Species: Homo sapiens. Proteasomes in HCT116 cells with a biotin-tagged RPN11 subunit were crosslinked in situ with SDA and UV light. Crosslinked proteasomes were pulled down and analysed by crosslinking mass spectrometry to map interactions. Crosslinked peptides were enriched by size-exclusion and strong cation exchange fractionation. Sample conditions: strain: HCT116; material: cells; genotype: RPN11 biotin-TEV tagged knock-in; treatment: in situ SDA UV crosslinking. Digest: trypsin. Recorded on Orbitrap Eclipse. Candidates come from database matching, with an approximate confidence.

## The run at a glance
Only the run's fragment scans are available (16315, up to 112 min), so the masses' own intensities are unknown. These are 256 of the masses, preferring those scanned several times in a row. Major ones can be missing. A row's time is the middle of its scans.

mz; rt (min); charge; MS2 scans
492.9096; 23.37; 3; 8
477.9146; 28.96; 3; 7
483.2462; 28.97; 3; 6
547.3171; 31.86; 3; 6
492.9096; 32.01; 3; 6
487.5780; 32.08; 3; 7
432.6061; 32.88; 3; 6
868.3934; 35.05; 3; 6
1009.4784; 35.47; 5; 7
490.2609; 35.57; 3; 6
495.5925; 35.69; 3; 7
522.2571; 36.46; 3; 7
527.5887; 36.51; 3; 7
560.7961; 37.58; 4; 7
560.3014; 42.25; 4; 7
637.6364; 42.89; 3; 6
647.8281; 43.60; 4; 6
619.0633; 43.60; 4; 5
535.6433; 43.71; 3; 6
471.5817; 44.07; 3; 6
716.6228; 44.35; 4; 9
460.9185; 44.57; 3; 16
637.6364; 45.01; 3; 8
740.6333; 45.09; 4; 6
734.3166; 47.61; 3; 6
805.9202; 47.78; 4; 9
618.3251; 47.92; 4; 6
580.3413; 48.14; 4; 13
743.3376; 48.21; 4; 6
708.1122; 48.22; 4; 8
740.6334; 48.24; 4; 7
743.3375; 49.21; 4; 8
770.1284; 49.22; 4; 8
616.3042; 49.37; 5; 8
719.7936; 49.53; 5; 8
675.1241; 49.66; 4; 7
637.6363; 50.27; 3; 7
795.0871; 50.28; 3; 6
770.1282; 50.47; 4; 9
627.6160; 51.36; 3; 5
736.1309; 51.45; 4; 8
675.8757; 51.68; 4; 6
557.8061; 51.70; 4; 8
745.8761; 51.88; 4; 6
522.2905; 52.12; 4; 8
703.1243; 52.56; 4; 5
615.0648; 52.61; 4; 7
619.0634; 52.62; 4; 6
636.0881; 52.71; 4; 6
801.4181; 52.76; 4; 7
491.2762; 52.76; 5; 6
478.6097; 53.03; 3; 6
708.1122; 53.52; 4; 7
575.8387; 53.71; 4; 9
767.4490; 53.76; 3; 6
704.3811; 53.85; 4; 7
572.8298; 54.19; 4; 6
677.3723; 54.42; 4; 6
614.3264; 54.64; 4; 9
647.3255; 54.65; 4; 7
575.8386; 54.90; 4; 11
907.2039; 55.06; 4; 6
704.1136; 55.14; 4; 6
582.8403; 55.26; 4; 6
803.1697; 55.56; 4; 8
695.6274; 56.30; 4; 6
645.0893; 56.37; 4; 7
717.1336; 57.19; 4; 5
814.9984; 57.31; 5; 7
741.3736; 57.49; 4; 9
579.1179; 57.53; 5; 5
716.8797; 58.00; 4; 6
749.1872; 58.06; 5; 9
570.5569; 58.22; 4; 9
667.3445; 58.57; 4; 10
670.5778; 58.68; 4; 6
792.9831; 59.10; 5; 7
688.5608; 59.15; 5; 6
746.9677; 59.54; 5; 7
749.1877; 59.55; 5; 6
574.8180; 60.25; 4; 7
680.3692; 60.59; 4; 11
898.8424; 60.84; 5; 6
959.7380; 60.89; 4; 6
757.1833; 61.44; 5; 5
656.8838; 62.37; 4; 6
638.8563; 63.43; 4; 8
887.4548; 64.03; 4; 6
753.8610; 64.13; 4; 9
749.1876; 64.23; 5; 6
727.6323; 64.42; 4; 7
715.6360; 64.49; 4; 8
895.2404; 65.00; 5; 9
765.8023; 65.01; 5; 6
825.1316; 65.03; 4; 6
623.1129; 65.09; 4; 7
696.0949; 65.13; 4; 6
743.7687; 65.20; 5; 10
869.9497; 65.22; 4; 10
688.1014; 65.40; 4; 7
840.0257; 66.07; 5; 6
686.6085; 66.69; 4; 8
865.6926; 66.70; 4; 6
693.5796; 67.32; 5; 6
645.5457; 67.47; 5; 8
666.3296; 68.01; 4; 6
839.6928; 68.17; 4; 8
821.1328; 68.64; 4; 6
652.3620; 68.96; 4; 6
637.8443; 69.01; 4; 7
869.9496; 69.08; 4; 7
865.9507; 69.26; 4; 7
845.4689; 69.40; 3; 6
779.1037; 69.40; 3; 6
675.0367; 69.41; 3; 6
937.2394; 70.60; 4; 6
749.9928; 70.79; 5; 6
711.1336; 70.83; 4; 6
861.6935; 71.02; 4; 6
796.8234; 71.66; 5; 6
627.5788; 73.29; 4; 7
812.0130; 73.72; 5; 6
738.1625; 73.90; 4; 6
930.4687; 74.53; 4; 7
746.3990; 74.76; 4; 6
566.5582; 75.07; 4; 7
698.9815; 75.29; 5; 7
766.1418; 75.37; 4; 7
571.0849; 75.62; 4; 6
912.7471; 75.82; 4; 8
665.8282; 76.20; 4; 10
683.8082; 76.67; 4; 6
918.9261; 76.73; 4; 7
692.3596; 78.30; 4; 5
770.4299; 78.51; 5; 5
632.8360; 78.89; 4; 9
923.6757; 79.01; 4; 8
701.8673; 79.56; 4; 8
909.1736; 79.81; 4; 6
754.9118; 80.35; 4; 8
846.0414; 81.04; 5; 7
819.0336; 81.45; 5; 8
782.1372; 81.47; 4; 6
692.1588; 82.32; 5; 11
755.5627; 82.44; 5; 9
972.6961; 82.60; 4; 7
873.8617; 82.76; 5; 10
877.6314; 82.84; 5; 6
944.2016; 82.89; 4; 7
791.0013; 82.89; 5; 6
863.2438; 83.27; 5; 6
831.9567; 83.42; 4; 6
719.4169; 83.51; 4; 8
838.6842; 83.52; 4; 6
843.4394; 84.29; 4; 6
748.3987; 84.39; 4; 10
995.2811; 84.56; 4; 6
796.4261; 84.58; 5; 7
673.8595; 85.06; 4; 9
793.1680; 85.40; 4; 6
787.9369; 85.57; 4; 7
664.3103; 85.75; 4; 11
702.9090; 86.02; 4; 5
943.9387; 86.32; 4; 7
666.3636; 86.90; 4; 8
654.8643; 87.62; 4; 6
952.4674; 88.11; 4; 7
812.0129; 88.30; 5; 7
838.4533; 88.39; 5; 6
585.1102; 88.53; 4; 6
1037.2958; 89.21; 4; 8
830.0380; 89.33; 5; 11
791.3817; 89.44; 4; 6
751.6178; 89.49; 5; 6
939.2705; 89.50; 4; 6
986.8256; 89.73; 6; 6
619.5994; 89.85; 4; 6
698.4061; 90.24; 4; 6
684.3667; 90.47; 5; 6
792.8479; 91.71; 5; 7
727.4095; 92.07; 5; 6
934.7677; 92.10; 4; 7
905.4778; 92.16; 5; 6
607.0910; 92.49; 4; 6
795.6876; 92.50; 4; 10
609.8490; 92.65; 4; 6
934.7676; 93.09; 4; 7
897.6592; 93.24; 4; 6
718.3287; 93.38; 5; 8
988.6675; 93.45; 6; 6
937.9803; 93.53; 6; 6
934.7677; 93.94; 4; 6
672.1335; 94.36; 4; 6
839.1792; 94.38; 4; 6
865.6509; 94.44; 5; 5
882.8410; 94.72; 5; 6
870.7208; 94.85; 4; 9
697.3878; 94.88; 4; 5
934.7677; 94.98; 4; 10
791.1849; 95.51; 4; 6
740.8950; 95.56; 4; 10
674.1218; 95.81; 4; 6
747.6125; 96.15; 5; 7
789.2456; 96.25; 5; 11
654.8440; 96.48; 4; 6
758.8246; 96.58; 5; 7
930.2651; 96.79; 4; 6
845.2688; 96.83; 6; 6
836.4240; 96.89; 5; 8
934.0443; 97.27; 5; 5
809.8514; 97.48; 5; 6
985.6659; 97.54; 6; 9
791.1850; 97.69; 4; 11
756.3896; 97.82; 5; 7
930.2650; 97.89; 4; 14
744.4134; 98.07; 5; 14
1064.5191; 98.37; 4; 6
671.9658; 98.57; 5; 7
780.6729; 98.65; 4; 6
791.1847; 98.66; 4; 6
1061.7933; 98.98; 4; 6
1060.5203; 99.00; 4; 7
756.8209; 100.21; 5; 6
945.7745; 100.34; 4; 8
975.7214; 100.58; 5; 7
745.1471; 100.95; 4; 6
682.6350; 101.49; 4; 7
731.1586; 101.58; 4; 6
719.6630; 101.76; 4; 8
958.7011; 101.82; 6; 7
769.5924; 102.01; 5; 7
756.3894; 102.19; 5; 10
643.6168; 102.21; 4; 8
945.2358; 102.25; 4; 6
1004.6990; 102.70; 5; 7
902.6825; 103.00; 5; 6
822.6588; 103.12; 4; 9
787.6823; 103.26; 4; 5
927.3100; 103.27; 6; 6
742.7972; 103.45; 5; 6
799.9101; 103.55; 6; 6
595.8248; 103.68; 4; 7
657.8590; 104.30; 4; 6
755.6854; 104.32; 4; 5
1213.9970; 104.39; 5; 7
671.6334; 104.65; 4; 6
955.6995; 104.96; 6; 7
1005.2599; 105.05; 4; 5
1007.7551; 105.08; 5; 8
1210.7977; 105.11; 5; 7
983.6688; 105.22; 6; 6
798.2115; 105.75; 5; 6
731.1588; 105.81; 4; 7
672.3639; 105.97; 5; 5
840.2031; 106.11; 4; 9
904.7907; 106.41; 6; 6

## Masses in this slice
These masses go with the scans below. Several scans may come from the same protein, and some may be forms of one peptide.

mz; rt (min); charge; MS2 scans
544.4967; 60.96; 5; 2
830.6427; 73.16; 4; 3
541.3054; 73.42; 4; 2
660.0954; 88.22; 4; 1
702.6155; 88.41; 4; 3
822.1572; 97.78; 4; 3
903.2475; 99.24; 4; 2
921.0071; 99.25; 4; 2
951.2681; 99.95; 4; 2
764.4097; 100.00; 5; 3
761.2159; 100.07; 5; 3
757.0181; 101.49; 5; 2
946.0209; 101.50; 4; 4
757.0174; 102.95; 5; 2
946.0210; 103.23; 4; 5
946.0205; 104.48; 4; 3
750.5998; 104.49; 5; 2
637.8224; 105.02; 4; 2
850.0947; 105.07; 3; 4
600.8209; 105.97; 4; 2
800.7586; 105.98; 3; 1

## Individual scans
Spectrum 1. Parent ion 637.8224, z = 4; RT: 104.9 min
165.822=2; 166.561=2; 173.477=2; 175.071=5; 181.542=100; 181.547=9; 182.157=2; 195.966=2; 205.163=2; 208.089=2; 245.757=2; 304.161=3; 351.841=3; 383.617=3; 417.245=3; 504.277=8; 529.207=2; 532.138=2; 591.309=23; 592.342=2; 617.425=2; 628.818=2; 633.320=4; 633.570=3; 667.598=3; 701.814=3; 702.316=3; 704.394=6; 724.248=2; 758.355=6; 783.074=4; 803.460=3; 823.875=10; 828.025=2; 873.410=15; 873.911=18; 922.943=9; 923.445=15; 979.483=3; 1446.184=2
Labelled peaks: 304.161: y2 +ER, 417.245: y3 +L, 504.277: y4 +S, 591.309: y5 +S, 704.394: y6 +L, 803.460: y7 +V, 701.814: b11(2+), 758.355: b12(2+) +L, 823.875: b13(2+) +M, 873.410: b14(2+) +V, 922.943: b15(2+) +V, 979.483: b16(2+) +L, 175.071: a2, 633.320: p-H2O(4+), 633.570: p-NH3(4+), 702.316: b11(2+) 13C, 873.911: b14(2+) 13C, 923.445: b15(2+) 13C
Sequence: DSYLTHC[Carbamidomethyl]FLQHLMVVLSSLER (confidence 0.90)

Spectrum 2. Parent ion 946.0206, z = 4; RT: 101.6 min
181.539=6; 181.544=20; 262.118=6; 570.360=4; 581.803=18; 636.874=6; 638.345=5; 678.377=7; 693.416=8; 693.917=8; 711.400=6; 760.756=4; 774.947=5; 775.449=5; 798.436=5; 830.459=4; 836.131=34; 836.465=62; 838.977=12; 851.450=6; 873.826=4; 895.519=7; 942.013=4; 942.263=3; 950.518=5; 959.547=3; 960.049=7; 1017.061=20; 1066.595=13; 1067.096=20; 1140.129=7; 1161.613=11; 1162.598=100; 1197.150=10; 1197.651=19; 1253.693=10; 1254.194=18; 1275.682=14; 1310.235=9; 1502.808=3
Labelled peaks: 851.450: y7, 950.518: y8 +V, 1162.598: y10 +PD, 581.803: y10(2+), 1275.682: y11 +L, 638.345: y11(2+), 1502.808: y13 +NL, 570.360: b6, 636.874: b12(2+), 693.416: b13(2+) +I, 774.947: b14(2+) +Y, 838.977: b15(2+) +Q, 895.519: b16(2+) +L, 959.547: b17(2+) +Q, 1017.061: b18(2+) +D, 678.377: b18(3+), 1066.595: b19(2+) +V, 711.400: b19(3+), 1140.129: b20(2+) +F, 1197.150: b21(2+) +N, 798.436: b21(3+), 1253.693: b22(2+) +L, 836.131: b22(3+), 1310.235: b23(2+) +L, 873.826: b23(3+), 830.459: b15-NH3(2+), 262.118: internal FN, 693.917: b13(2+) 13C, 775.449: b14(2+) 13C, 836.465: b22(3+) 13C, 960.049: b17(2+) 13C, 1067.096: b19(2+) 13C, 1197.651: b21(2+) 13C, 1254.194: b22(2+) 13C
Sequence: VATGKLPINHQIIYQLQDVFNLLPDVSLQ[Deamidated]EFVK (confidence 0.80); or other (confidence 0.20)

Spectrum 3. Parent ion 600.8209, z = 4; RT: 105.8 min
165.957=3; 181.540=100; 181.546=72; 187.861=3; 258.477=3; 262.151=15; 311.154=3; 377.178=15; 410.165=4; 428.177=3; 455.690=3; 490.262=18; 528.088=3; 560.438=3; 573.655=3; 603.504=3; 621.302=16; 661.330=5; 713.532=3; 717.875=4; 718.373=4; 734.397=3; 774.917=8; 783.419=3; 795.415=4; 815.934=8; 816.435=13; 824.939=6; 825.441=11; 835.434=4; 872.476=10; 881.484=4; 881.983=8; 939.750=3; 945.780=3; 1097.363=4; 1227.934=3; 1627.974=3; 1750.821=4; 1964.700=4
Labelled peaks: 262.151: y2 +SR, 377.178: y3 +D, 490.262: y4 +L, 621.302: y5 +M, 311.154: y5(2+), 835.434: y7 +TL, 783.419: b15(2+), 428.177: b5-H2O, 661.330: b13-H2O(2+), 717.875: b14-H2O(2+), 718.373: b14-NH3(2+), 824.939: b16-H2O(2+), 881.484: b17-H2O(2+), 825.441: b16-H2O(2+) 13C, 881.983: b17-H2O(2+) 13C
Sequence: EASTGVLKDLMHGLITLMLDSR (confidence 0.90)

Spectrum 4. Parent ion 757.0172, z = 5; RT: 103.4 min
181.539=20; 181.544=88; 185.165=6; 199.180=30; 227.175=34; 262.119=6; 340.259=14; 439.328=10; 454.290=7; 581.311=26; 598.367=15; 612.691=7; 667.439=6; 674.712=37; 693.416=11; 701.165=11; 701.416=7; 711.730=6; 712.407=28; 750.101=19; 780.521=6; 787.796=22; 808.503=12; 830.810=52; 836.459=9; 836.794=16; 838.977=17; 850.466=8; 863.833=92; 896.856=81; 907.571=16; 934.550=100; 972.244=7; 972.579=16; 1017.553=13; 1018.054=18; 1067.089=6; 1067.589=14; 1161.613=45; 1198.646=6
Labelled peaks: 850.466: y7, 1161.613: y10 +PDV, 581.311: y10(2+), 693.416: b13(2+), 838.977: b15(2+) +YQ, 1017.553: b18(2+) +LQ[Deamidated]D, 1067.089: b19(2+) +V, 711.730: b19(3+), 836.459: b22(3+) +FNL, 836.794: b22(3+) 13C, 1018.054: b18(2+) 13C, 1067.589: b19(2+) 13C
Sequence: VATGKLPINHQIIYQLQ[Deamidated]DVFNLLPDVSLQEFVK (confidence 0.55); or other (confidence 0.45)

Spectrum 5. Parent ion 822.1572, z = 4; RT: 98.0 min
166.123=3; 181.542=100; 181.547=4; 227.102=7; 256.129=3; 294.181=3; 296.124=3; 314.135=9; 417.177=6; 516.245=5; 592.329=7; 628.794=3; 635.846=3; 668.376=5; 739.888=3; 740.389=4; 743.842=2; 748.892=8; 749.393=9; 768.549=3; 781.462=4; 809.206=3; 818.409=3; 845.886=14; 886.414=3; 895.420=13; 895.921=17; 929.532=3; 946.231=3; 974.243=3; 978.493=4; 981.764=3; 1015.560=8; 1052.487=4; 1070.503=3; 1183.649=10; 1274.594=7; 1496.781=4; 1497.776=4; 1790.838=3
Labelled peaks: 294.181: y2 +FK, 668.376: y5 +NFL, 781.462: y6 +L, 1015.560: y8 +SF, 1183.649: y10 +PA, 592.329: y10(2+), 635.846: y11(2+) +S, 1496.781: y13 +PE, 748.892: y13(2+), 886.414: b7, 1274.594: b10 +TTW, 743.842: b12(2+) +PD, 845.886: b14(2+) +FG, 895.420: b15(2+) +V, 739.888: y13-H2O(2+), 1070.503: b9-H2O, 628.794: b10-H2O(2+), 256.129: internal SPA, 296.124: internal PES-H2O, 314.135: internal PES, 417.177: internal PDFG, 516.245: internal PDFGV, 740.389: y13-H2O(2+) 13C, 749.393: y13(2+) 13C, 895.921: b15(2+) 13C, 1497.776: y13 13C
Sequence: TISHFHYTTWPDFGVPESPASFLNFLFK (confidence 0.90)

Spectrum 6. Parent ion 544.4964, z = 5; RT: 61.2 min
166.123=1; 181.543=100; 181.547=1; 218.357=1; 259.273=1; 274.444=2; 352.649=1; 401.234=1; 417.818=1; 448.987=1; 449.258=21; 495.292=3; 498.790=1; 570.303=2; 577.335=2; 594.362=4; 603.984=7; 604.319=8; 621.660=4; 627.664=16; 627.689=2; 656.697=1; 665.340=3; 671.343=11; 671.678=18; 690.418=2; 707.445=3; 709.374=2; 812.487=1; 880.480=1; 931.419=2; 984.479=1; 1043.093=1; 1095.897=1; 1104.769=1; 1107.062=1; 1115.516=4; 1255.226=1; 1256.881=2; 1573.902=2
Labelled peaks: -
Sequence: no reliable match

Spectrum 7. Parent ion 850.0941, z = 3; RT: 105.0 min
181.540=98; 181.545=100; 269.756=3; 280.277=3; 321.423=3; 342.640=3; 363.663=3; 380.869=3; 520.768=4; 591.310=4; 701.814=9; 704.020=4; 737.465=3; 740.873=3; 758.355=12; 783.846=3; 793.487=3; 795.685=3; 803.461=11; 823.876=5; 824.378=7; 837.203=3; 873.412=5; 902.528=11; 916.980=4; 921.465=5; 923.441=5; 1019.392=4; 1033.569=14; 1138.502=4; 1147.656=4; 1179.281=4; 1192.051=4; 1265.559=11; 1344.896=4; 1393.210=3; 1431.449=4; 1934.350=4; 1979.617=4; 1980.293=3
Same neutral mass as scan 1, at another charge and at about the same time. Recurring here: scan 1's b11(2+), b12(2+), b13(2+), b14(2+), y5 and y7.
Labelled peaks: 591.310: y5, 803.461: y7 +VL, 902.528: y8 +V, 1033.569: y9 +M, 1265.559: b10, 701.814: b11(2+) +H, 758.355: b12(2+) +L, 823.876: b13(2+) +M, 873.412: b14(2+) +V, 824.378: b13(2+) 13C
Sequence: DSYLTHC[Carbamidomethyl]FLQHLMVVLSSLER (confidence 0.90)

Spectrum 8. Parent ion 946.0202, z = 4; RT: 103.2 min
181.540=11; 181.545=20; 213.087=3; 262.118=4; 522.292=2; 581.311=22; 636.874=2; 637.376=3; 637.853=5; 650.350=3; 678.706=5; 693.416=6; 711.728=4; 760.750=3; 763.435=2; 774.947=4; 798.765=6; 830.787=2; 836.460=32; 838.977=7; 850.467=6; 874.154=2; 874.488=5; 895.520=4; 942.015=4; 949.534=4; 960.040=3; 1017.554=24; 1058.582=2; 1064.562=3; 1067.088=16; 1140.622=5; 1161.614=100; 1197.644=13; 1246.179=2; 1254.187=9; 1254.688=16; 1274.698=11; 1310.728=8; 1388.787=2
Labelled peaks: 522.292: y4, 650.350: y5 +Q, 763.435: y6 +L, 850.467: y7 +S, 949.534: y8 +V, 1064.562: y9 +D, 1161.614: y10 +P, 581.311: y10(2+), 1274.698: y11 +L, 637.853: y11(2+), 874.488: y15(2+), 636.874: b12(2+), 693.416: b13(2+) +I, 774.947: b14(2+) +Y, 838.977: b15(2+) +Q, 895.520: b16(2+) +L, 960.040: b17(2+) +Q[Deamidated], 1017.554: b18(2+) +D, 678.706: b18(3+), 1067.088: b19(2+) +V, 711.728: b19(3+), 1140.622: b20(2+) +F, 760.750: b20(3+), 1197.644: b21(2+) +N, 798.765: b21(3+), 1254.187: b22(2+) +L, 836.460: b22(3+), 1310.728: b23(2+) +L, 874.154: b23(3+), 1058.582: b19-NH3(2+), 213.087: internal PD, 262.118: internal FN, 637.376: b12(2+) 13C, 1254.688: b22(2+) 13C
Sequence: VATGKLPINHQIIYQLQ[Deamidated]DVFNLLPDVSLQEFVK (confidence 0.98)

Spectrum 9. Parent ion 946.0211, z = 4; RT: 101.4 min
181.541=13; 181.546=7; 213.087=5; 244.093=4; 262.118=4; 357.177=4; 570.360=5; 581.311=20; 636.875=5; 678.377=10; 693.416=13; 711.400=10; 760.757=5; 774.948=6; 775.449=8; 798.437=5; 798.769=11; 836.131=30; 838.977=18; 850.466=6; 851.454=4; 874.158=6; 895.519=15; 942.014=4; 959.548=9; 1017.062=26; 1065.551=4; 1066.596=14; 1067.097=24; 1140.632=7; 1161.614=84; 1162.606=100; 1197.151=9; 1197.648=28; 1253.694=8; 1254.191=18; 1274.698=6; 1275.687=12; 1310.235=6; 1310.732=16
Labelled peaks: 850.466: y7, 1161.614: y10 +PDV, 581.311: y10(2+), 1274.698: y11 +L, 570.360: b6, 636.875: b12(2+), 693.416: b13(2+) +I, 774.948: b14(2+) +Y, 838.977: b15(2+) +Q, 895.519: b16(2+) +L, 959.548: b17(2+) +Q, 1017.062: b18(2+) +D, 678.377: b18(3+), 1066.596: b19(2+) +V, 711.400: b19(3+), 1197.648: b21(2+) +FN[Deamidated], 798.769: b21(3+), 1254.191: b22(2+) +L, 1310.732: b23(2+) +L, 874.158: b23(3+), 213.087: internal PD, 244.093: internal QD, 357.177: internal LQD, 775.449: b14(2+) 13C, 1067.097: b19(2+) 13C
Sequence: VATGKLPINHQIIYQLQDVFN[Deamidated]LLPDVSLQEFVK (confidence 0.40); or VATGKLPINHQIIYQLQDVFNLLPDVSLQEFVK with an M+1 precursor (confidence 0.40); or other (confidence 0.20)

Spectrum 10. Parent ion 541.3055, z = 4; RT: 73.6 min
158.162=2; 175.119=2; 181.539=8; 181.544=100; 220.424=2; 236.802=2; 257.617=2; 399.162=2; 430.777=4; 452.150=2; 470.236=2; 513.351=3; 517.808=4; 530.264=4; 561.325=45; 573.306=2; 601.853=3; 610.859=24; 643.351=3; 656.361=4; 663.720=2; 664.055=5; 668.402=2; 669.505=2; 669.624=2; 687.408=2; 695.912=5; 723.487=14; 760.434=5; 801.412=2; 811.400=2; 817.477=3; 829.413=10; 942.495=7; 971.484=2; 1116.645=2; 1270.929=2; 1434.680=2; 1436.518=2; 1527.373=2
Labelled peaks: 175.119: y1 +R, 513.351: y4 +PLK, 723.487: y6 +PL, 430.777: y7(2+) +H, 517.808: y9(2+) +SS, 561.325: y10(2+) +S, 610.859: y11(2+) +V, 695.912: y13(2+) +GL, 760.434: y14(2+) +E, 663.720: y18(3+), 530.264: b4, 643.351: b5 +L, 829.413: b7 +EG, 942.495: b8 +L, 601.853: y11-H2O(2+), 811.400: b7-H2O, 801.412: a7, 399.162: internal SSSH, 664.055: y18(3+) 13C
Sequence: [Acetyl]-MDKILEGLVSSSHPLPLKR (confidence 0.90); or MDK[Acetyl]ILEGLVSSSHPLPLKR (confidence 0.05)
Same sequence; the site is what is uncertain.

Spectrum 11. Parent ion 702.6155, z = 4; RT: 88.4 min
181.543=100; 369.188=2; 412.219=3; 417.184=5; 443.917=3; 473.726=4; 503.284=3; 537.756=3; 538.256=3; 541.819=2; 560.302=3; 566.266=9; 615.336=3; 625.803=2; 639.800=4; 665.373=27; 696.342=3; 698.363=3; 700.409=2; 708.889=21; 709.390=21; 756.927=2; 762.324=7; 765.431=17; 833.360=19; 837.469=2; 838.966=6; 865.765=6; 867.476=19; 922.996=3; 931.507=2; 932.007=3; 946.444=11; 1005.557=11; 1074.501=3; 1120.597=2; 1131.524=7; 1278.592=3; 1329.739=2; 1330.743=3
Labelled peaks: 700.409: y6, 837.469: y7 +H, 1005.557: y9 +PA, 503.284: y9(2+), 560.302: y10(2+) +N, 1329.739: y12 +PL, 665.373: y12(2+), 443.917: y12(3+), 708.889: y13(2+) +S, 765.431: y14(2+) +L, 838.966: y15(2+) +F, 867.476: y16(2+) +G, 931.507: y17(2+) +Q, 369.188: b3 +RPD, 762.324: b6 +FMD, 833.360: b7 +A, 417.184: b7(2+), 946.444: b8 +L, 473.726: b8(2+), 1074.501: b9 +Q, 537.756: b9(2+), 1131.524: b10 +G, 566.266: b10(2+), 1278.592: b11 +F, 639.800: b11(2+), 696.342: b12(2+) +L, 922.996: y17-NH3(2+), 698.363: p-NH3(4+), 412.219: internal SPLN, 538.256: b9(2+) 13C, 709.390: y13(2+) 13C, 932.007: y17(2+) 13C, 1330.743: y12 13C
Sequence: RPDFMDALQGFLSPLNPAHQLGNLR (confidence 0.99)

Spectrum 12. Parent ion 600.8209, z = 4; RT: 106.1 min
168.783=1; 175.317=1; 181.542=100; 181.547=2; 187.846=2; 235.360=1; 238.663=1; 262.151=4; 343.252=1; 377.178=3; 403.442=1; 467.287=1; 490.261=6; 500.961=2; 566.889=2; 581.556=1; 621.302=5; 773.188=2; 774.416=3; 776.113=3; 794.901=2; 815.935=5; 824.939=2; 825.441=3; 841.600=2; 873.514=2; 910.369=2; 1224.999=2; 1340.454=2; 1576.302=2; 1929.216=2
Same precursor as scan 3 and at about the same time. Shared peaks include that scan's y2, y3, y4 and y5.
Labelled peaks: 262.151: y2 +SR, 377.178: y3 +D, 490.261: y4 +L, 621.302: y5 +M, 774.416: b15-H2O(2+), 824.939: b16-H2O(2+), 825.441: b16-NH3(2+)
Sequence: EASTGVLKDLMHGLITLMLDSR (confidence 0.60); or other (confidence 0.40)

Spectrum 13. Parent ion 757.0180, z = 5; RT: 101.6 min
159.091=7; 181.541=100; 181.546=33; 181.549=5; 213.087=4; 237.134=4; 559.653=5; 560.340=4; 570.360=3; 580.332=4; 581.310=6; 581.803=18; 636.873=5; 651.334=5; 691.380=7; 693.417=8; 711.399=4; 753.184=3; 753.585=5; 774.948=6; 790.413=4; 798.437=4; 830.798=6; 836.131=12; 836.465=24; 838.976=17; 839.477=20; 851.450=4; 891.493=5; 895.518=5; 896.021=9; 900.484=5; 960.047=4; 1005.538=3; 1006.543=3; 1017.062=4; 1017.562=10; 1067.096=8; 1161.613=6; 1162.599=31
Same neutral mass as scan 8, in a different charge state, but 2 min earlier. A modification may sit on another residue here, which would move the fragments between the two sites. The peaks in common include scan 8's b12(2+), b13(2+), b14(2+), b15(2+) and b16(2+).
Labelled peaks: 651.334: y5, 851.450: y7 +SL, 1162.599: y10 +PDV, 581.803: y10(2+), 570.360: b6, 580.332: b11(2+), 636.873: b12(2+) +I, 693.417: b13(2+) +I, 774.948: b14(2+) +Y, 838.976: b15(2+) +Q, 559.653: b15(3+), 895.518: b16(2+) +L, 1017.062: b18(2+) +QD, 711.399: b19(3+) +V, 798.437: b21(3+) +FN, 836.131: b22(3+) +L, 1006.543: b27(3+), 836.465: b22(3+) 13C, 839.477: b15(2+) 13C, 896.021: b16(2+) 13C
Sequence: VATGKLPINHQIIYQLQDVFNLLPDVSLQ[Deamidated]EFVK (confidence 0.85); or other (confidence 0.15)

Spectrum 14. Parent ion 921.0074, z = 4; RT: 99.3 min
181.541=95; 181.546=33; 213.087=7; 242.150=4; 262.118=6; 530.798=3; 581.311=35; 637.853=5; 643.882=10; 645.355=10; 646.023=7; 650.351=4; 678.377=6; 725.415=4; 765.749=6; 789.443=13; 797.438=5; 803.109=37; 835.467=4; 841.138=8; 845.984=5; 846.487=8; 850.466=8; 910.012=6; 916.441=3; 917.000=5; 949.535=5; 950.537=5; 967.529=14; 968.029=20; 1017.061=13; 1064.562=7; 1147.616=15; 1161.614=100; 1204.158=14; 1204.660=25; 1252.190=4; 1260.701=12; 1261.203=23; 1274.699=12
Compared with scan 8, the neutral mass is about 100.05 Da lighter. The peaks in common include that scan's y5, y7, y8, y9, y10, y10(2+), y11 and y11(2+). Shifted by that mass, divided by the ion's charge: that scan's b17(2+) to 910.012 (b16(2+) here), b18(2+) to 967.529 (b17(2+) here), b18(3+) to 645.355 (b17(3+) here), b19(2+) to 1017.061 (b18(2+) here), b19(3+) to 678.377 (b18(3+) here).
Labelled peaks: 650.351: y5, 850.466: y7 +SL, 949.535: y8 +V, 1064.562: y9 +D, 1161.614: y10 +P, 581.311: y10(2+), 1274.699: y11 +L, 637.853: y11(2+), 530.798: b10(2+), 643.882: b12(2+) +II, 725.415: b13(2+) +Y, 789.443: b14(2+) +Q, 845.984: b15(2+) +L, 910.012: b16(2+) +Q, 967.529: b17(2+) +D, 645.355: b17(3+), 1017.061: b18(2+) +V, 678.377: b18(3+), 1147.616: b20(2+) +FN, 1204.158: b21(2+) +L, 803.109: b21(3+), 1260.701: b22(2+) +L, 1252.190: b22-NH3(2+), 213.087: internal PD, 242.150: internal QI, 262.118: internal FN, 846.487: b15(2+) 13C, 950.537: y8 13C, 968.029: b17(2+) 13C, 1204.660: b21(2+) 13C, 1261.203: b22(2+) 13C
Sequence: ATGKLPINHQIIYQLQDVFNLLPDVSLQEFVK (confidence 0.90)

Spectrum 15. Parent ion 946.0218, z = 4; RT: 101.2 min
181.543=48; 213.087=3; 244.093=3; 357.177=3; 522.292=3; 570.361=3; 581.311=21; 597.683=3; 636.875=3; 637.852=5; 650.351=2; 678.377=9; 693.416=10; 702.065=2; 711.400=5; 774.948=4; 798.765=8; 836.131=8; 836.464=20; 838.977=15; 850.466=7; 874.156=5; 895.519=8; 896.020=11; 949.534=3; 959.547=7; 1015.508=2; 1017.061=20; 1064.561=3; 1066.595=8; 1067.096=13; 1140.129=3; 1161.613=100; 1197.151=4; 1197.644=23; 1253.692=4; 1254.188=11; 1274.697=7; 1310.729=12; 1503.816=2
The same neutral mass as scan 13, at another charge and at about the same time. A modification may sit on another residue here, which would move the fragments between the two sites. The peaks in common include scan 13's b6, b12(2+), b13(2+), b14(2+), b15(2+), b16(2+), b18(2+) and b19(3+).
Labelled peaks: 522.292: y4, 650.351: y5 +Q, 850.466: y7 +SL, 949.534: y8 +V, 1064.561: y9 +D, 1161.613: y10 +P, 581.311: y10(2+), 1274.697: y11 +L, 637.852: y11(2+), 570.361: b6, 636.875: b12(2+), 693.416: b13(2+) +I, 774.948: b14(2+) +Y, 838.977: b15(2+) +Q, 895.519: b16(2+) +L, 959.547: b17(2+) +Q, 1017.061: b18(2+) +D, 678.377: b18(3+), 1066.595: b19(2+) +V, 711.400: b19(3+), 1140.129: b20(2+) +F, 1197.644: b21(2+) +N[Deamidated], 798.765: b21(3+), 1254.188: b22(2+) +L, 836.464: b22(3+), 1310.729: b23(2+) +L, 874.156: b23(3+), 213.087: internal PD, 244.093: internal QD, 357.177: internal LQD, 896.020: b16(2+) 13C, 1067.096: b19(2+) 13C
Sequence: VATGKLPINHQIIYQLQDVFN[Deamidated]LLPDVSLQEFVK (confidence 0.80); or VATGKLPINHQIIYQLQDVFNLLPDVSLQEFVK with an M+1 precursor (confidence 0.15)
A deamidated peptide is hard to tell from a heavier isotope of the unmodified one.

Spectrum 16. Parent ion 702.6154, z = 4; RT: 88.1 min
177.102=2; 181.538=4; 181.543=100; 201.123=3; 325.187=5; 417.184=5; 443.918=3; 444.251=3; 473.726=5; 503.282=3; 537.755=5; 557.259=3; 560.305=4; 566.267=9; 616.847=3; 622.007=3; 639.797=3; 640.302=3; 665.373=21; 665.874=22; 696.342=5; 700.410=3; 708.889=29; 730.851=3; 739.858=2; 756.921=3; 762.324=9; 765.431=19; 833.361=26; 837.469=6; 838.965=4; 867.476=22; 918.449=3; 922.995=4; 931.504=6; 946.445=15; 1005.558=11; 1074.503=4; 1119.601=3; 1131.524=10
The same precursor as scan 11 and at about the same time. The peaks in common include scan 11's y10(2+), y12(2+), y12(3+), y13(2+), y14(2+), y15(2+), y16(2+) and y17(2+).
Labelled peaks: 700.410: y6, 837.469: y7 +H, 1005.558: y9 +PA, 503.282: y9(2+), 1119.601: y10 +N, 560.305: y10(2+), 616.847: y11(2+) +L, 665.373: y12(2+) +P, 443.918: y12(3+), 708.889: y13(2+) +S, 765.431: y14(2+) +L, 838.965: y15(2+) +F, 867.476: y16(2+) +G, 931.504: y17(2+) +Q, 762.324: b6, 833.361: b7 +A, 417.184: b7(2+), 946.445: b8 +L, 473.726: b8(2+), 1074.503: b9 +Q, 537.755: b9(2+), 1131.524: b10 +G, 566.267: b10(2+), 639.797: b11(2+) +F, 696.342: b12(2+) +L, 739.858: b13(2+) +S, 756.921: y14-NH3(2+), 922.995: y17-NH3(2+), 557.259: b10-H2O(2+), 730.851: b13-H2O(2+), 918.449: a8, 201.123: internal LS, 325.187: internal PLN, 444.251: y12(3+) 13C, 640.302: b11(2+) 13C, 665.874: y12(2+) 13C
Sequence: RPDFMDALQGFLSPLNPAHQLGNLR (confidence 0.99)

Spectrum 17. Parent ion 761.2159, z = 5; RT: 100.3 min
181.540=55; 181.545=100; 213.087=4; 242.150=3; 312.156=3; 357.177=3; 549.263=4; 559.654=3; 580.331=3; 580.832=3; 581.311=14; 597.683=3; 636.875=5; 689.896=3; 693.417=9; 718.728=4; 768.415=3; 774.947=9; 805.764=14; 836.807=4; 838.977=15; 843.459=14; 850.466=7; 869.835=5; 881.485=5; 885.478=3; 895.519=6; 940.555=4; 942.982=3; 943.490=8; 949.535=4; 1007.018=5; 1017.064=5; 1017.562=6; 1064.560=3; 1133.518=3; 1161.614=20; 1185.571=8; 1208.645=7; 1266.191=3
Labelled peaks: -
Sequence: no reliable match

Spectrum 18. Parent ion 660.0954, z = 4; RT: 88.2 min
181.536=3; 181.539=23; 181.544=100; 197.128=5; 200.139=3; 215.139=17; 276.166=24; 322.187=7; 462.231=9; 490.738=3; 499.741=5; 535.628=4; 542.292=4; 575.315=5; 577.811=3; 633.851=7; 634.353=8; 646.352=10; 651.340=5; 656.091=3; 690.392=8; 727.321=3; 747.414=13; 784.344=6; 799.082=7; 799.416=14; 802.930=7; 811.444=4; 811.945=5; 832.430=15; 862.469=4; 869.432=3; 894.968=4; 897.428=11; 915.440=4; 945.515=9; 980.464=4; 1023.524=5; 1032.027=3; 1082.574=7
Labelled peaks: 276.166: y2 +TR, 462.231: y4 +AD, 575.315: y5 +L, 646.352: y6 +A, 832.430: y7 +W, 945.515: y8 +I, 1082.574: y9 +H, 633.851: y11(2+) +LA, 690.392: y12(2+) +L, 747.414: y13(2+) +N, 811.444: y14(2+) +Q, 799.082: y21(3+), 915.440: b8, 1032.027: b18(2+), 802.930: y14-NH3(2+), 727.321: b6-H2O, 784.344: b7-H2O, 897.428: b8-H2O, 499.741: b9-H2O(2+), 1023.524: b18-NH3(2+), 215.139: a2, 322.187: internal LAH, 634.353: y11(2+) 13C, 799.416: y21(3+) 13C, 811.945: y14(2+) 13C
Sequence: EIFMHSGLTQNLLAHIWALADTR (confidence 0.99)

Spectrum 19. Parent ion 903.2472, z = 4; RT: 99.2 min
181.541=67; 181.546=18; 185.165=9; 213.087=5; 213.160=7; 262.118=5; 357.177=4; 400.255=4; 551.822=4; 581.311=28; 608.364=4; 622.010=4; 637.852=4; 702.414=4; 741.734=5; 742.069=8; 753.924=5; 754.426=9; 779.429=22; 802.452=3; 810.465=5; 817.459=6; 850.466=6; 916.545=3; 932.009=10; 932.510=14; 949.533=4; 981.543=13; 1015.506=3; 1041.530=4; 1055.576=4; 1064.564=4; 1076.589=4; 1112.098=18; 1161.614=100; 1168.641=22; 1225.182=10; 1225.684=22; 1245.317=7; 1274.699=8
Against scan 14, the neutral mass is about 71.04 Da lighter. The peaks in common include scan 14's y7, y8, y9, y10, y10(2+), y11 and y11(2+). Shifted by that mass, divided by the ion's charge: that scan's b12(2+) to 608.364 (b11(2+) here), b14(2+) to 753.924 (b13(2+) here), b15(2+) to 810.465 (b14(2+) here), b17(2+) to 932.009 (b16(2+) here), b18(2+) to 981.543 (b17(2+) here).
Labelled peaks: 850.466: y7, 949.533: y8 +V, 1064.564: y9 +D, 1161.614: y10 +P, 581.311: y10(2+), 1274.699: y11 +L, 637.852: y11(2+), 400.255: b4, 551.822: b10(2+), 608.364: b11(2+) +I, 753.924: b13(2+) +YQ, 810.465: b14(2+) +L, 932.009: b16(2+) +QD, 981.543: b17(2+) +V, 1112.098: b19(2+) +FN, 741.734: b19(3+), 1168.641: b20(2+) +L, 779.429: b20(3+), 1225.182: b21(2+) +L, 932.510: y8-NH3, 213.087: internal PD, 262.118: internal FN, 357.177: internal LQD, 742.069: b19(3+) 13C, 754.426: b13(2+) 13C, 1225.684: b21(2+) 13C
Sequence: TGKLPINHQIIYQLQDVFNLLPDVSLQEFVK (confidence 0.90)

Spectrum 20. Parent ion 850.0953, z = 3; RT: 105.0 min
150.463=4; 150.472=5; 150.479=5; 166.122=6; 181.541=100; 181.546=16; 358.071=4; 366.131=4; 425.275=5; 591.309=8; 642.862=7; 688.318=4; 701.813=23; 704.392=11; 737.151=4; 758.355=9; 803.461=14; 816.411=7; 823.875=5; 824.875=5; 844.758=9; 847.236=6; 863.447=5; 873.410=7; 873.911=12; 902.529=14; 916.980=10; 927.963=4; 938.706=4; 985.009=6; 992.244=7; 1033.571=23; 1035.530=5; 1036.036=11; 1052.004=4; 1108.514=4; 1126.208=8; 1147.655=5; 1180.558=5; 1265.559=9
The same neutral mass as scan 1, in a different charge state and at about the same time. Recurring here: that scan's b11(2+), b12(2+), b13(2+), b14(2+), y5, y6 and y7.
Labelled peaks: 591.309: y5, 704.392: y6 +L, 803.461: y7 +V, 902.529: y8 +V, 1033.571: y9 +M, 985.009: y16(2+), 1035.530: y17(2+) +T, 366.131: b3 +DSY, 1265.559: b10, 701.813: b11(2+) +H, 758.355: b12(2+) +L, 823.875: b13(2+) +M, 873.410: b14(2+) +V, 873.911: b14(2+) 13C, 1036.036: y17(2+) 13C
Sequence: DSYLTHC[Carbamidomethyl]FLQHLMVVLSSLER (confidence 0.99)

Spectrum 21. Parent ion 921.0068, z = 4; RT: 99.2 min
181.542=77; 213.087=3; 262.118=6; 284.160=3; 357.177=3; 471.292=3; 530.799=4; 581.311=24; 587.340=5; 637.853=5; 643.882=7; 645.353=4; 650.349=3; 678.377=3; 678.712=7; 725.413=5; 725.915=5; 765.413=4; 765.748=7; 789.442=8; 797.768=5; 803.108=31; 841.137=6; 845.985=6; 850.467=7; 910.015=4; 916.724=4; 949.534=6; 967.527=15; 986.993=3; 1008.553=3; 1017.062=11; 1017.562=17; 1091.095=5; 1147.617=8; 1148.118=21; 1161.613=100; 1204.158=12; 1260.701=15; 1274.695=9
Same precursor as scan 14 and at about the same time. Recurring here: scan 14's b22(2+), y5, y7, y8, y10, y10(2+), y11 and y11(2+).
Labelled peaks: 650.349: y5, 850.467: y7 +SL, 949.534: y8 +V, 1161.613: y10 +PD, 581.311: y10(2+), 1274.695: y11 +L, 637.853: y11(2+), 471.292: b5, 530.799: b10(2+), 587.340: b11(2+) +I, 643.882: b12(2+) +I, 725.413: b13(2+) +Y, 789.442: b14(2+) +Q, 845.985: b15(2+) +L, 910.015: b16(2+) +Q, 967.527: b17(2+) +D, 645.353: b17(3+), 1017.062: b18(2+) +V, 678.377: b18(3+), 1147.617: b20(2+) +FN, 765.413: b20(3+), 1204.158: b21(2+) +L, 803.108: b21(3+), 1260.701: b22(2+) +L, 1008.553: b18-NH3(2+), 213.087: internal PD, 262.118: internal FN, 357.177: internal LQD, 678.712: b18(3+) 13C, 725.915: b13(2+) 13C, 765.748: b20(3+) 13C, 1017.562: b18(2+) 13C, 1148.118: b20(2+) 13C
Sequence: ATGKLPINHQIIYQLQDVFNLLPDVSLQEFVK (confidence 0.99)

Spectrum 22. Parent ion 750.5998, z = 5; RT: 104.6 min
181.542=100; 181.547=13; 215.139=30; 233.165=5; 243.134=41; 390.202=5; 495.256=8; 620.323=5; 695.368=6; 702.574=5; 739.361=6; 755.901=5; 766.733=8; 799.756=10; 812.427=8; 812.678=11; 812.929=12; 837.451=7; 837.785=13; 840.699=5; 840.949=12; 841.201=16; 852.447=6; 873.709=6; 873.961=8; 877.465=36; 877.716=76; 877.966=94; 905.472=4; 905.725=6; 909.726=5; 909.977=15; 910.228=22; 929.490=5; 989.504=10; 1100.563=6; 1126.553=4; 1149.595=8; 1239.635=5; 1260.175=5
Labelled peaks: 739.361: y6, 852.447: y7 +L, 989.504: y8 +H, 495.256: y8(2+), 695.368: y17(3+), 1149.595: y19(2+) +VD, 766.733: y19(3+), 799.756: y20(3+) +V, 837.451: y21(3+) +L, 243.134: b2 +IE, 390.202: b3 +F, 1126.553: b10, 1239.635: b11 +L, 620.323: b11(2+), 215.139: a2, 837.785: y21(3+) 13C
Sequence: IEFLDLSHNGLLVVDNLQHLYNLVHLDLSYNK (confidence 0.90)

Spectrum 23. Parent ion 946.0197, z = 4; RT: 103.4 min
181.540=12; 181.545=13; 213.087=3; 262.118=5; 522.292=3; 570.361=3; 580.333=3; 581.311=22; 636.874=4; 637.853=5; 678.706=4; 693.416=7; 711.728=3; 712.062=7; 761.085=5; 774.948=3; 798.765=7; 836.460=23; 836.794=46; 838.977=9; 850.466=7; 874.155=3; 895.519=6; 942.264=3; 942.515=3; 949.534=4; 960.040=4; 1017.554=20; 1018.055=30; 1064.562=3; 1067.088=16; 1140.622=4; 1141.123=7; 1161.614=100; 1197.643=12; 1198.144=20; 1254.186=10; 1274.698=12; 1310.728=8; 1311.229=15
Same precursor as scan 8 and at about the same time. Shared peaks include that scan's y4, y7, y8, y9, y10, y10(2+), y11 and y11(2+).
Labelled peaks: 522.292: y4, 850.466: y7 +SLQ, 949.534: y8 +V, 1064.562: y9 +D, 1161.614: y10 +P, 581.311: y10(2+), 1274.698: y11 +L, 637.853: y11(2+), 570.361: b6, 580.333: b11(2+), 636.874: b12(2+) +I, 693.416: b13(2+) +I, 774.948: b14(2+) +Y, 838.977: b15(2+) +Q, 895.519: b16(2+) +L, 960.040: b17(2+) +Q[Deamidated], 1017.554: b18(2+) +D, 678.706: b18(3+), 1067.088: b19(2+) +V, 711.728: b19(3+), 1140.622: b20(2+) +F, 1197.643: b21(2+) +N, 798.765: b21(3+), 1254.186: b22(2+) +L, 836.460: b22(3+), 1310.728: b23(2+) +L, 874.155: b23(3+), 213.087: internal PD, 262.118: internal FN, 836.794: b22(3+) 13C, 1018.055: b18(2+) 13C, 1141.123: b20(2+) 13C, 1198.144: b21(2+) 13C, 1311.229: b23(2+) 13C
Sequence: VATGKLPINHQIIYQLQ[Deamidated]DVFNLLPDVSLQEFVK (confidence 0.98)

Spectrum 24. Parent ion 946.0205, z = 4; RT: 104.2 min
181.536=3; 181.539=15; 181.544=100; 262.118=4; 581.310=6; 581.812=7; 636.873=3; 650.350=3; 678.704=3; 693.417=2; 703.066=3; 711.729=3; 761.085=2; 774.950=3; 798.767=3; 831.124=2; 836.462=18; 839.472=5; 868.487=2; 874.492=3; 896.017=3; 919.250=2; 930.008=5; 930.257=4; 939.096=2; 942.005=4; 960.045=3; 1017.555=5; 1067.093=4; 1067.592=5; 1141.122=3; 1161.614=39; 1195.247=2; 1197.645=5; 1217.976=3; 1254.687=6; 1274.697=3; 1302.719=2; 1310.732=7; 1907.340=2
Same neutral mass as scan 13, at another charge, but 3 min later. A modification may sit on another residue here, which would move the fragments between the two sites. The peaks in common include that scan's b12(2+), b13(2+) and b14(2+).
Labelled peaks: 650.350: y5, 1161.614: y10, 581.310: y10(2+), 1274.697: y11 +L, 874.492: y15(2+), 636.873: b12(2+), 693.417: b13(2+) +I, 774.950: b14(2+) +Y, 839.472: b15(2+) +Q[Deamidated], 896.017: b16(2+) +L, 960.045: b17(2+) +Q, 1017.555: b18(2+) +D, 678.704: b18(3+), 1067.093: b19(2+) +V, 711.729: b19(3+), 1197.645: b21(2+) +FN, 798.767: b21(3+), 836.462: b22(3+) +L, 1310.732: b23(2+) +L, 262.118: internal FN, 581.812: y10(2+) 13C, 1067.592: b19(2+) 13C
Sequence: VATGKLPINHQIIYQ[Deamidated]LQDVFNLLPDVSLQEFVK (confidence 0.90)

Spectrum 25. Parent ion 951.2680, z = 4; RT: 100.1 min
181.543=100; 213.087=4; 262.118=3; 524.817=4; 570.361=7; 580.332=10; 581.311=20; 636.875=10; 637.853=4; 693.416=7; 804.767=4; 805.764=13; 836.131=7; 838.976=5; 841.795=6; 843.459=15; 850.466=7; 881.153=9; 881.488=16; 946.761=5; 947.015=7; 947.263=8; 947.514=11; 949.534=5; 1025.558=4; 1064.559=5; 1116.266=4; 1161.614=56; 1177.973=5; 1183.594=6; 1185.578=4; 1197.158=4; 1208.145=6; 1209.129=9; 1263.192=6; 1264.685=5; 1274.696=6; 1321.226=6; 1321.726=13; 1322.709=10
Labelled peaks: 850.466: y7, 949.534: y8 +V, 1064.559: y9 +D, 1161.614: y10 +P, 581.311: y10(2+), 1274.696: y11 +L, 637.853: y11(2+), 1209.129: y20(2+), 570.361: b6, 580.332: b11(2+), 636.875: b12(2+) +I, 693.416: b13(2+) +I, 838.976: b15(2+) +YQ, 1208.145: b21(2+), 805.764: b21(3+), 1264.685: b22(2+) +L, 843.459: b22(3+), 1321.226: b23(2+) +L, 881.153: b23(3+), 946.761: p-H2O(4+), 947.015: p-NH3(4+), 213.087: internal PD, 262.118: internal FN, 881.488: b23(3+) 13C, 947.263: p-NH3(4+) 13C, 947.514: p-NH3(4+) 13C2, 1321.726: b23(2+) 13C
Sequence: VATGKLPINHQIIYQLQDVFNLLPDVSLQEFVK and a sodium ion in place of a proton (+21.982 Da), position not fixed by the fragments (confidence 0.40); or other (confidence 0.60)

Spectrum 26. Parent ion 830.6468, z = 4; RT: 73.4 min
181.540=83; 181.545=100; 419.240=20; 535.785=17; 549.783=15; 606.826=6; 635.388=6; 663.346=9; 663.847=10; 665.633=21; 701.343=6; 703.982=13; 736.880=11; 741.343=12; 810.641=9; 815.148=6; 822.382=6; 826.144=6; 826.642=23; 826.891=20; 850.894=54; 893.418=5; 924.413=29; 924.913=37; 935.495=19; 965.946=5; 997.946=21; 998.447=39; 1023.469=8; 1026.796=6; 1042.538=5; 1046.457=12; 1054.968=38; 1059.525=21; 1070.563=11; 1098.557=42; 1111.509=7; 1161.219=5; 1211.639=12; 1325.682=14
Labelled peaks: 419.240: y3 +FPR, 1059.525: y8, 822.382: y13(2+), 850.894: y14(2+) +G, 924.413: y15(2+) +M[Oxidation], 997.946: y16(2+) +F, 665.633: y16(3+), 1054.968: y17(2+) +N, 1111.509: y18(2+) +L, 741.343: y18(3+), 635.388: b6, 935.495: b10, 1098.557: b11 +Y, 549.783: b11(2+), 1211.639: b12 +L, 1325.682: b13 +N, 663.346: b13(2+), 736.880: b14(2+) +F, 965.946: y16-CH4SO(2+), 1046.457: y17-NH3(2+), 1070.563: a11, 826.144: p-H2O(4+), 663.847: b13(2+) 13C, 924.913: y15(2+) 13C, 998.447: y16(2+) 13C
Sequence: LITHGLGGEGYLNFM[Oxidation]GNEFGHPEWLDFPR (confidence 0.90)

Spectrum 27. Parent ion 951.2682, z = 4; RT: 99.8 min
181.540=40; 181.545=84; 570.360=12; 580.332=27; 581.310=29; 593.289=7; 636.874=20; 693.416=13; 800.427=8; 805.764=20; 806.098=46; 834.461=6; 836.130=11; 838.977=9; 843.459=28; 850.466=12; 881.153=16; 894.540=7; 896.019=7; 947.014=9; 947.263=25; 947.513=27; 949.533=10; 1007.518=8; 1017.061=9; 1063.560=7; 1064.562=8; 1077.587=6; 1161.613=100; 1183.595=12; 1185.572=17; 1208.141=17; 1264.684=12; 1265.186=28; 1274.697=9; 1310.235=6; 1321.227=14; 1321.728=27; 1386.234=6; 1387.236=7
Labelled peaks: 850.466: y7, 949.533: y8 +V, 1064.562: y9 +D, 1161.613: y10 +P, 581.310: y10(2+), 1274.697: y11 +L, 1063.560: y18(2+), 1386.234: y23(2+), 570.360: b6, 894.540: b9 +PIN, 580.332: b11(2+) +HQ, 636.874: b12(2+) +I, 693.416: b13(2+) +I, 838.977: b15(2+) +YQ, 1077.587: b19(2+), 1208.141: b21(2+) +FN, 805.764: b21(3+), 1264.684: b22(2+) +L, 843.459: b22(3+), 1321.227: b23(2+) +L, 881.153: b23(3+), 947.014: p-NH3(4+), 806.098: b21(3+) 13C, 947.263: p-NH3(4+) 13C, 947.513: p-NH3(4+) 13C2, 1265.186: b22(2+) 13C, 1321.728: b23(2+) 13C
Sequence: VATGKLPINHQIIYQLQDVFNLLPDVSLQEFVK with a sodium ion in place of a proton (+21.982 Da) (unlocalised) (confidence 0.40); or other (confidence 0.60)

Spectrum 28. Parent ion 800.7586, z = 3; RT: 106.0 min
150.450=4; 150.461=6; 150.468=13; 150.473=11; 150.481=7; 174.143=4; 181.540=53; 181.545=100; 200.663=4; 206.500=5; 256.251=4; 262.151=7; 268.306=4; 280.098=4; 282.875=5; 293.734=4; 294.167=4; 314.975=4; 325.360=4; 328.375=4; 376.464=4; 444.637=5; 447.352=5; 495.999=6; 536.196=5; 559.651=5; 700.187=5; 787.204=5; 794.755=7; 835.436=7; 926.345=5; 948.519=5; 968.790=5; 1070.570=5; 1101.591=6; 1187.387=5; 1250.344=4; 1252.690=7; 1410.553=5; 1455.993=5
Labelled peaks: 262.151: y2 +SR, 835.436: y7, 948.519: y8 +I, 1101.591: y10-NH3, 794.755: p-H2O(3+)
Sequence: EASTGVLKDLMHGLITLMLDSR (confidence 0.60); or other (confidence 0.40)

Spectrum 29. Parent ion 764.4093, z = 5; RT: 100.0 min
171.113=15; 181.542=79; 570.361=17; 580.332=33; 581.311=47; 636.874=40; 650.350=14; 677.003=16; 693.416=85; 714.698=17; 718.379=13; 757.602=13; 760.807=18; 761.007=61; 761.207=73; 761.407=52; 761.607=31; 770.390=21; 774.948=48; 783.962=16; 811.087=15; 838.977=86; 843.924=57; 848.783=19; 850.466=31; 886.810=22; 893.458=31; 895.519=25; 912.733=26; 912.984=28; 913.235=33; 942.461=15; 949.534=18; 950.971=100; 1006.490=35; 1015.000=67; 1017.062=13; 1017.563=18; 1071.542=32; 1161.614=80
Labelled peaks: -
Sequence: not identified

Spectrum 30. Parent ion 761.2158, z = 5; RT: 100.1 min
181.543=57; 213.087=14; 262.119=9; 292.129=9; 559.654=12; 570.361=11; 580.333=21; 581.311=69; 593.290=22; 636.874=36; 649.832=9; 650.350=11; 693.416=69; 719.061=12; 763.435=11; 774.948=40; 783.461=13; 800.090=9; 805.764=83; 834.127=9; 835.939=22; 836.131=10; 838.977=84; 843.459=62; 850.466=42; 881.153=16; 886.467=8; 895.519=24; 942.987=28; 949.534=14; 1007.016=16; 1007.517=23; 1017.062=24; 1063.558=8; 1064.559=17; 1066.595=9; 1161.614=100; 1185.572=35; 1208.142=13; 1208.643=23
Labelled peaks: -
Sequence: unassigned

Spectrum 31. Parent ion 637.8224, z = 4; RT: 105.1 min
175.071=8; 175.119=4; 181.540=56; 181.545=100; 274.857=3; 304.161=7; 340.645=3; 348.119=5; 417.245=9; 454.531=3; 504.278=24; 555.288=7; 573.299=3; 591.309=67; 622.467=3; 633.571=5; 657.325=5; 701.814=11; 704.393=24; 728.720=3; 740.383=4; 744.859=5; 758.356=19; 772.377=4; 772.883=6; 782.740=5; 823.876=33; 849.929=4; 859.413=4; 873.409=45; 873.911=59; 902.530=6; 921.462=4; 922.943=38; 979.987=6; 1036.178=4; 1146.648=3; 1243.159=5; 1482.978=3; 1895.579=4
The same precursor as scan 1 and at about the same time. Shared peaks include that scan's b13(2+), b14(2+), b15(2+), y2, y3, y4, y5 and y6.
Labelled peaks: 175.119: y1 +R, 304.161: y2 +E, 417.245: y3 +L, 504.278: y4 +S, 591.309: y5 +S, 704.393: y6 +L, 902.530: y8 +VV, 1146.648: y10 +LM, 782.740: y19(3+), 701.814: b11(2+), 758.356: b12(2+) +L, 823.876: b13(2+) +M, 873.409: b14(2+) +V, 922.943: b15(2+) +V, 573.299: y5-H2O, 348.119: b3-H2O, 175.071: a2, 633.571: p-NH3(4+), 873.911: b14(2+) 13C
Sequence: DSYLTHC[Carbamidomethyl]FLQHLMVVLSSLER (confidence 0.99)

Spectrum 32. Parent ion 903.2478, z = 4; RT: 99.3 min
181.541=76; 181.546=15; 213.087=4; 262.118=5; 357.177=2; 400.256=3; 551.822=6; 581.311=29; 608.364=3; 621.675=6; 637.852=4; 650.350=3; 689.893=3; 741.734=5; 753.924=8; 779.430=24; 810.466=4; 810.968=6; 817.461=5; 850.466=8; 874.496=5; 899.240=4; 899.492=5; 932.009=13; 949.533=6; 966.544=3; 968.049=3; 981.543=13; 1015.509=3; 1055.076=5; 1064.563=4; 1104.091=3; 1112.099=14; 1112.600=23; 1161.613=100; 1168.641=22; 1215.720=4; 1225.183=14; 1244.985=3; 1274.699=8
Same precursor as scan 19 and at about the same time. The peaks in common include that scan's b21(2+), y7, y8, y9, y10, y10(2+), y11 and y11(2+).
Labelled peaks: 650.350: y5, 850.466: y7 +SL, 949.533: y8 +V, 1064.563: y9 +D, 1161.613: y10 +P, 581.311: y10(2+), 1274.699: y11 +L, 637.852: y11(2+), 400.256: b4, 551.822: b10(2+), 1215.720: b11 +I, 608.364: b11(2+), 689.893: b12(2+) +Y, 753.924: b13(2+) +Q, 810.466: b14(2+) +L, 874.496: b15(2+) +Q, 932.009: b16(2+) +D, 621.675: b16(3+), 981.543: b17(2+) +V, 1055.076: b18(2+) +F, 1112.099: b19(2+) +N, 741.734: b19(3+), 1168.641: b20(2+) +L, 779.430: b20(3+), 1225.183: b21(2+) +L, 213.087: internal PD, 262.118: internal FN, 357.177: internal LQD, 810.968: b14(2+) 13C, 1112.600: b19(2+) 13C
Sequence: TGKLPINHQIIYQLQDVFNLLPDVSLQEFVK (confidence 0.99)

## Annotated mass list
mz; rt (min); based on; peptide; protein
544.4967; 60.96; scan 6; not assigned; -
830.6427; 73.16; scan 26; LITHGLGGEGYLNFM[Oxidation]GNEFGHPEWLDFPR; GBE1
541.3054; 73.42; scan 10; [Acetyl]-MDKILEGLVSSSHPLPLKR (site uncertain); USP38
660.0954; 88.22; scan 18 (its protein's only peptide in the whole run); EIFMHSGLTQNLLAHIWALADTR; EPS15L1 (rests on one peptide)
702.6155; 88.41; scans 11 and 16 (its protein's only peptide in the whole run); RPDFMDALQGFLSPLNPAHQLGNLR; PIK3CA (rests on one peptide)
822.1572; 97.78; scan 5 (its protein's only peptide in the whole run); TISHFHYTTWPDFGVPESPASFLNFLFK; PTPN2 (rests on one peptide)
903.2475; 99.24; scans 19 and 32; TGKLPINHQIIYQLQDVFNLLPDVSLQEFVK; PSMD7
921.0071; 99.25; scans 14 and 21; ATGKLPINHQIIYQLQDVFNLLPDVSLQEFVK; PSMD7
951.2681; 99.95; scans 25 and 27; VATGKLPINHQIIYQLQDVFNLLPDVSLQEFVK and a sodium ion in place of a proton (+21.982 Da), position not fixed by the fragments (only a guess); PSMD7, if the peptide is right
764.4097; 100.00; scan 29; not assigned; -
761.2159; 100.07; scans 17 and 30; not assigned; -
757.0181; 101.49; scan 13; VATGKLPINHQIIYQLQDVFNLLPDVSLQ[Deamidated]EFVK; PSMD7
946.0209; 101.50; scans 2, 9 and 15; VATGKLPINHQIIYQLQDVFN[Deamidated]LLPDVSLQEFVK (uncertain); PSMD7
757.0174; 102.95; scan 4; VATGKLPINHQIIYQLQ[Deamidated]DVFNLLPDVSLQEFVK (uncertain); PSMD7, if the peptide is right
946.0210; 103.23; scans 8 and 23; VATGKLPINHQIIYQLQ[Deamidated]DVFNLLPDVSLQEFVK; PSMD7
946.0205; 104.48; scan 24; VATGKLPINHQIIYQ[Deamidated]LQDVFNLLPDVSLQEFVK; PSMD7
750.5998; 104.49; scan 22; IEFLDLSHNGLLVVDNLQHLYNLVHLDLSYNK; NISCH
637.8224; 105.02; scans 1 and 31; DSYLTHC[Carbamidomethyl]FLQHLMVVLSSLER; NISCH
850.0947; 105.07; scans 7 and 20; DSYLTHC[Carbamidomethyl]FLQHLMVVLSSLER; NISCH
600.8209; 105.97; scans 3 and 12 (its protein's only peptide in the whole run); EASTGVLKDLMHGLITLMLDSR; CKAP5 (rests on one peptide)
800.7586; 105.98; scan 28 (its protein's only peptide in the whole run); EASTGVLKDLMHGLITLMLDSR (uncertain); CKAP5, if the peptide is right (rests on one peptide)

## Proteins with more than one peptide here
- Scans 1, 7, 20, 22 and 31: 2 peptides of Nischarin (NISCH, Q9Y2I1). These scans cover residues 312-343 and 1261-1281 of its 1504 residues.
- Scans 8, 9, 13, 14, 15, 19, 21, 23, 24 and 32: 3 peptides of 26S proteasome non-ATPase regulatory subunit 7 (PSMD7, P51665). These scans cover residues 215-247 of its 324 residues. Scans 2, 4, 25 and 27 may belong here too.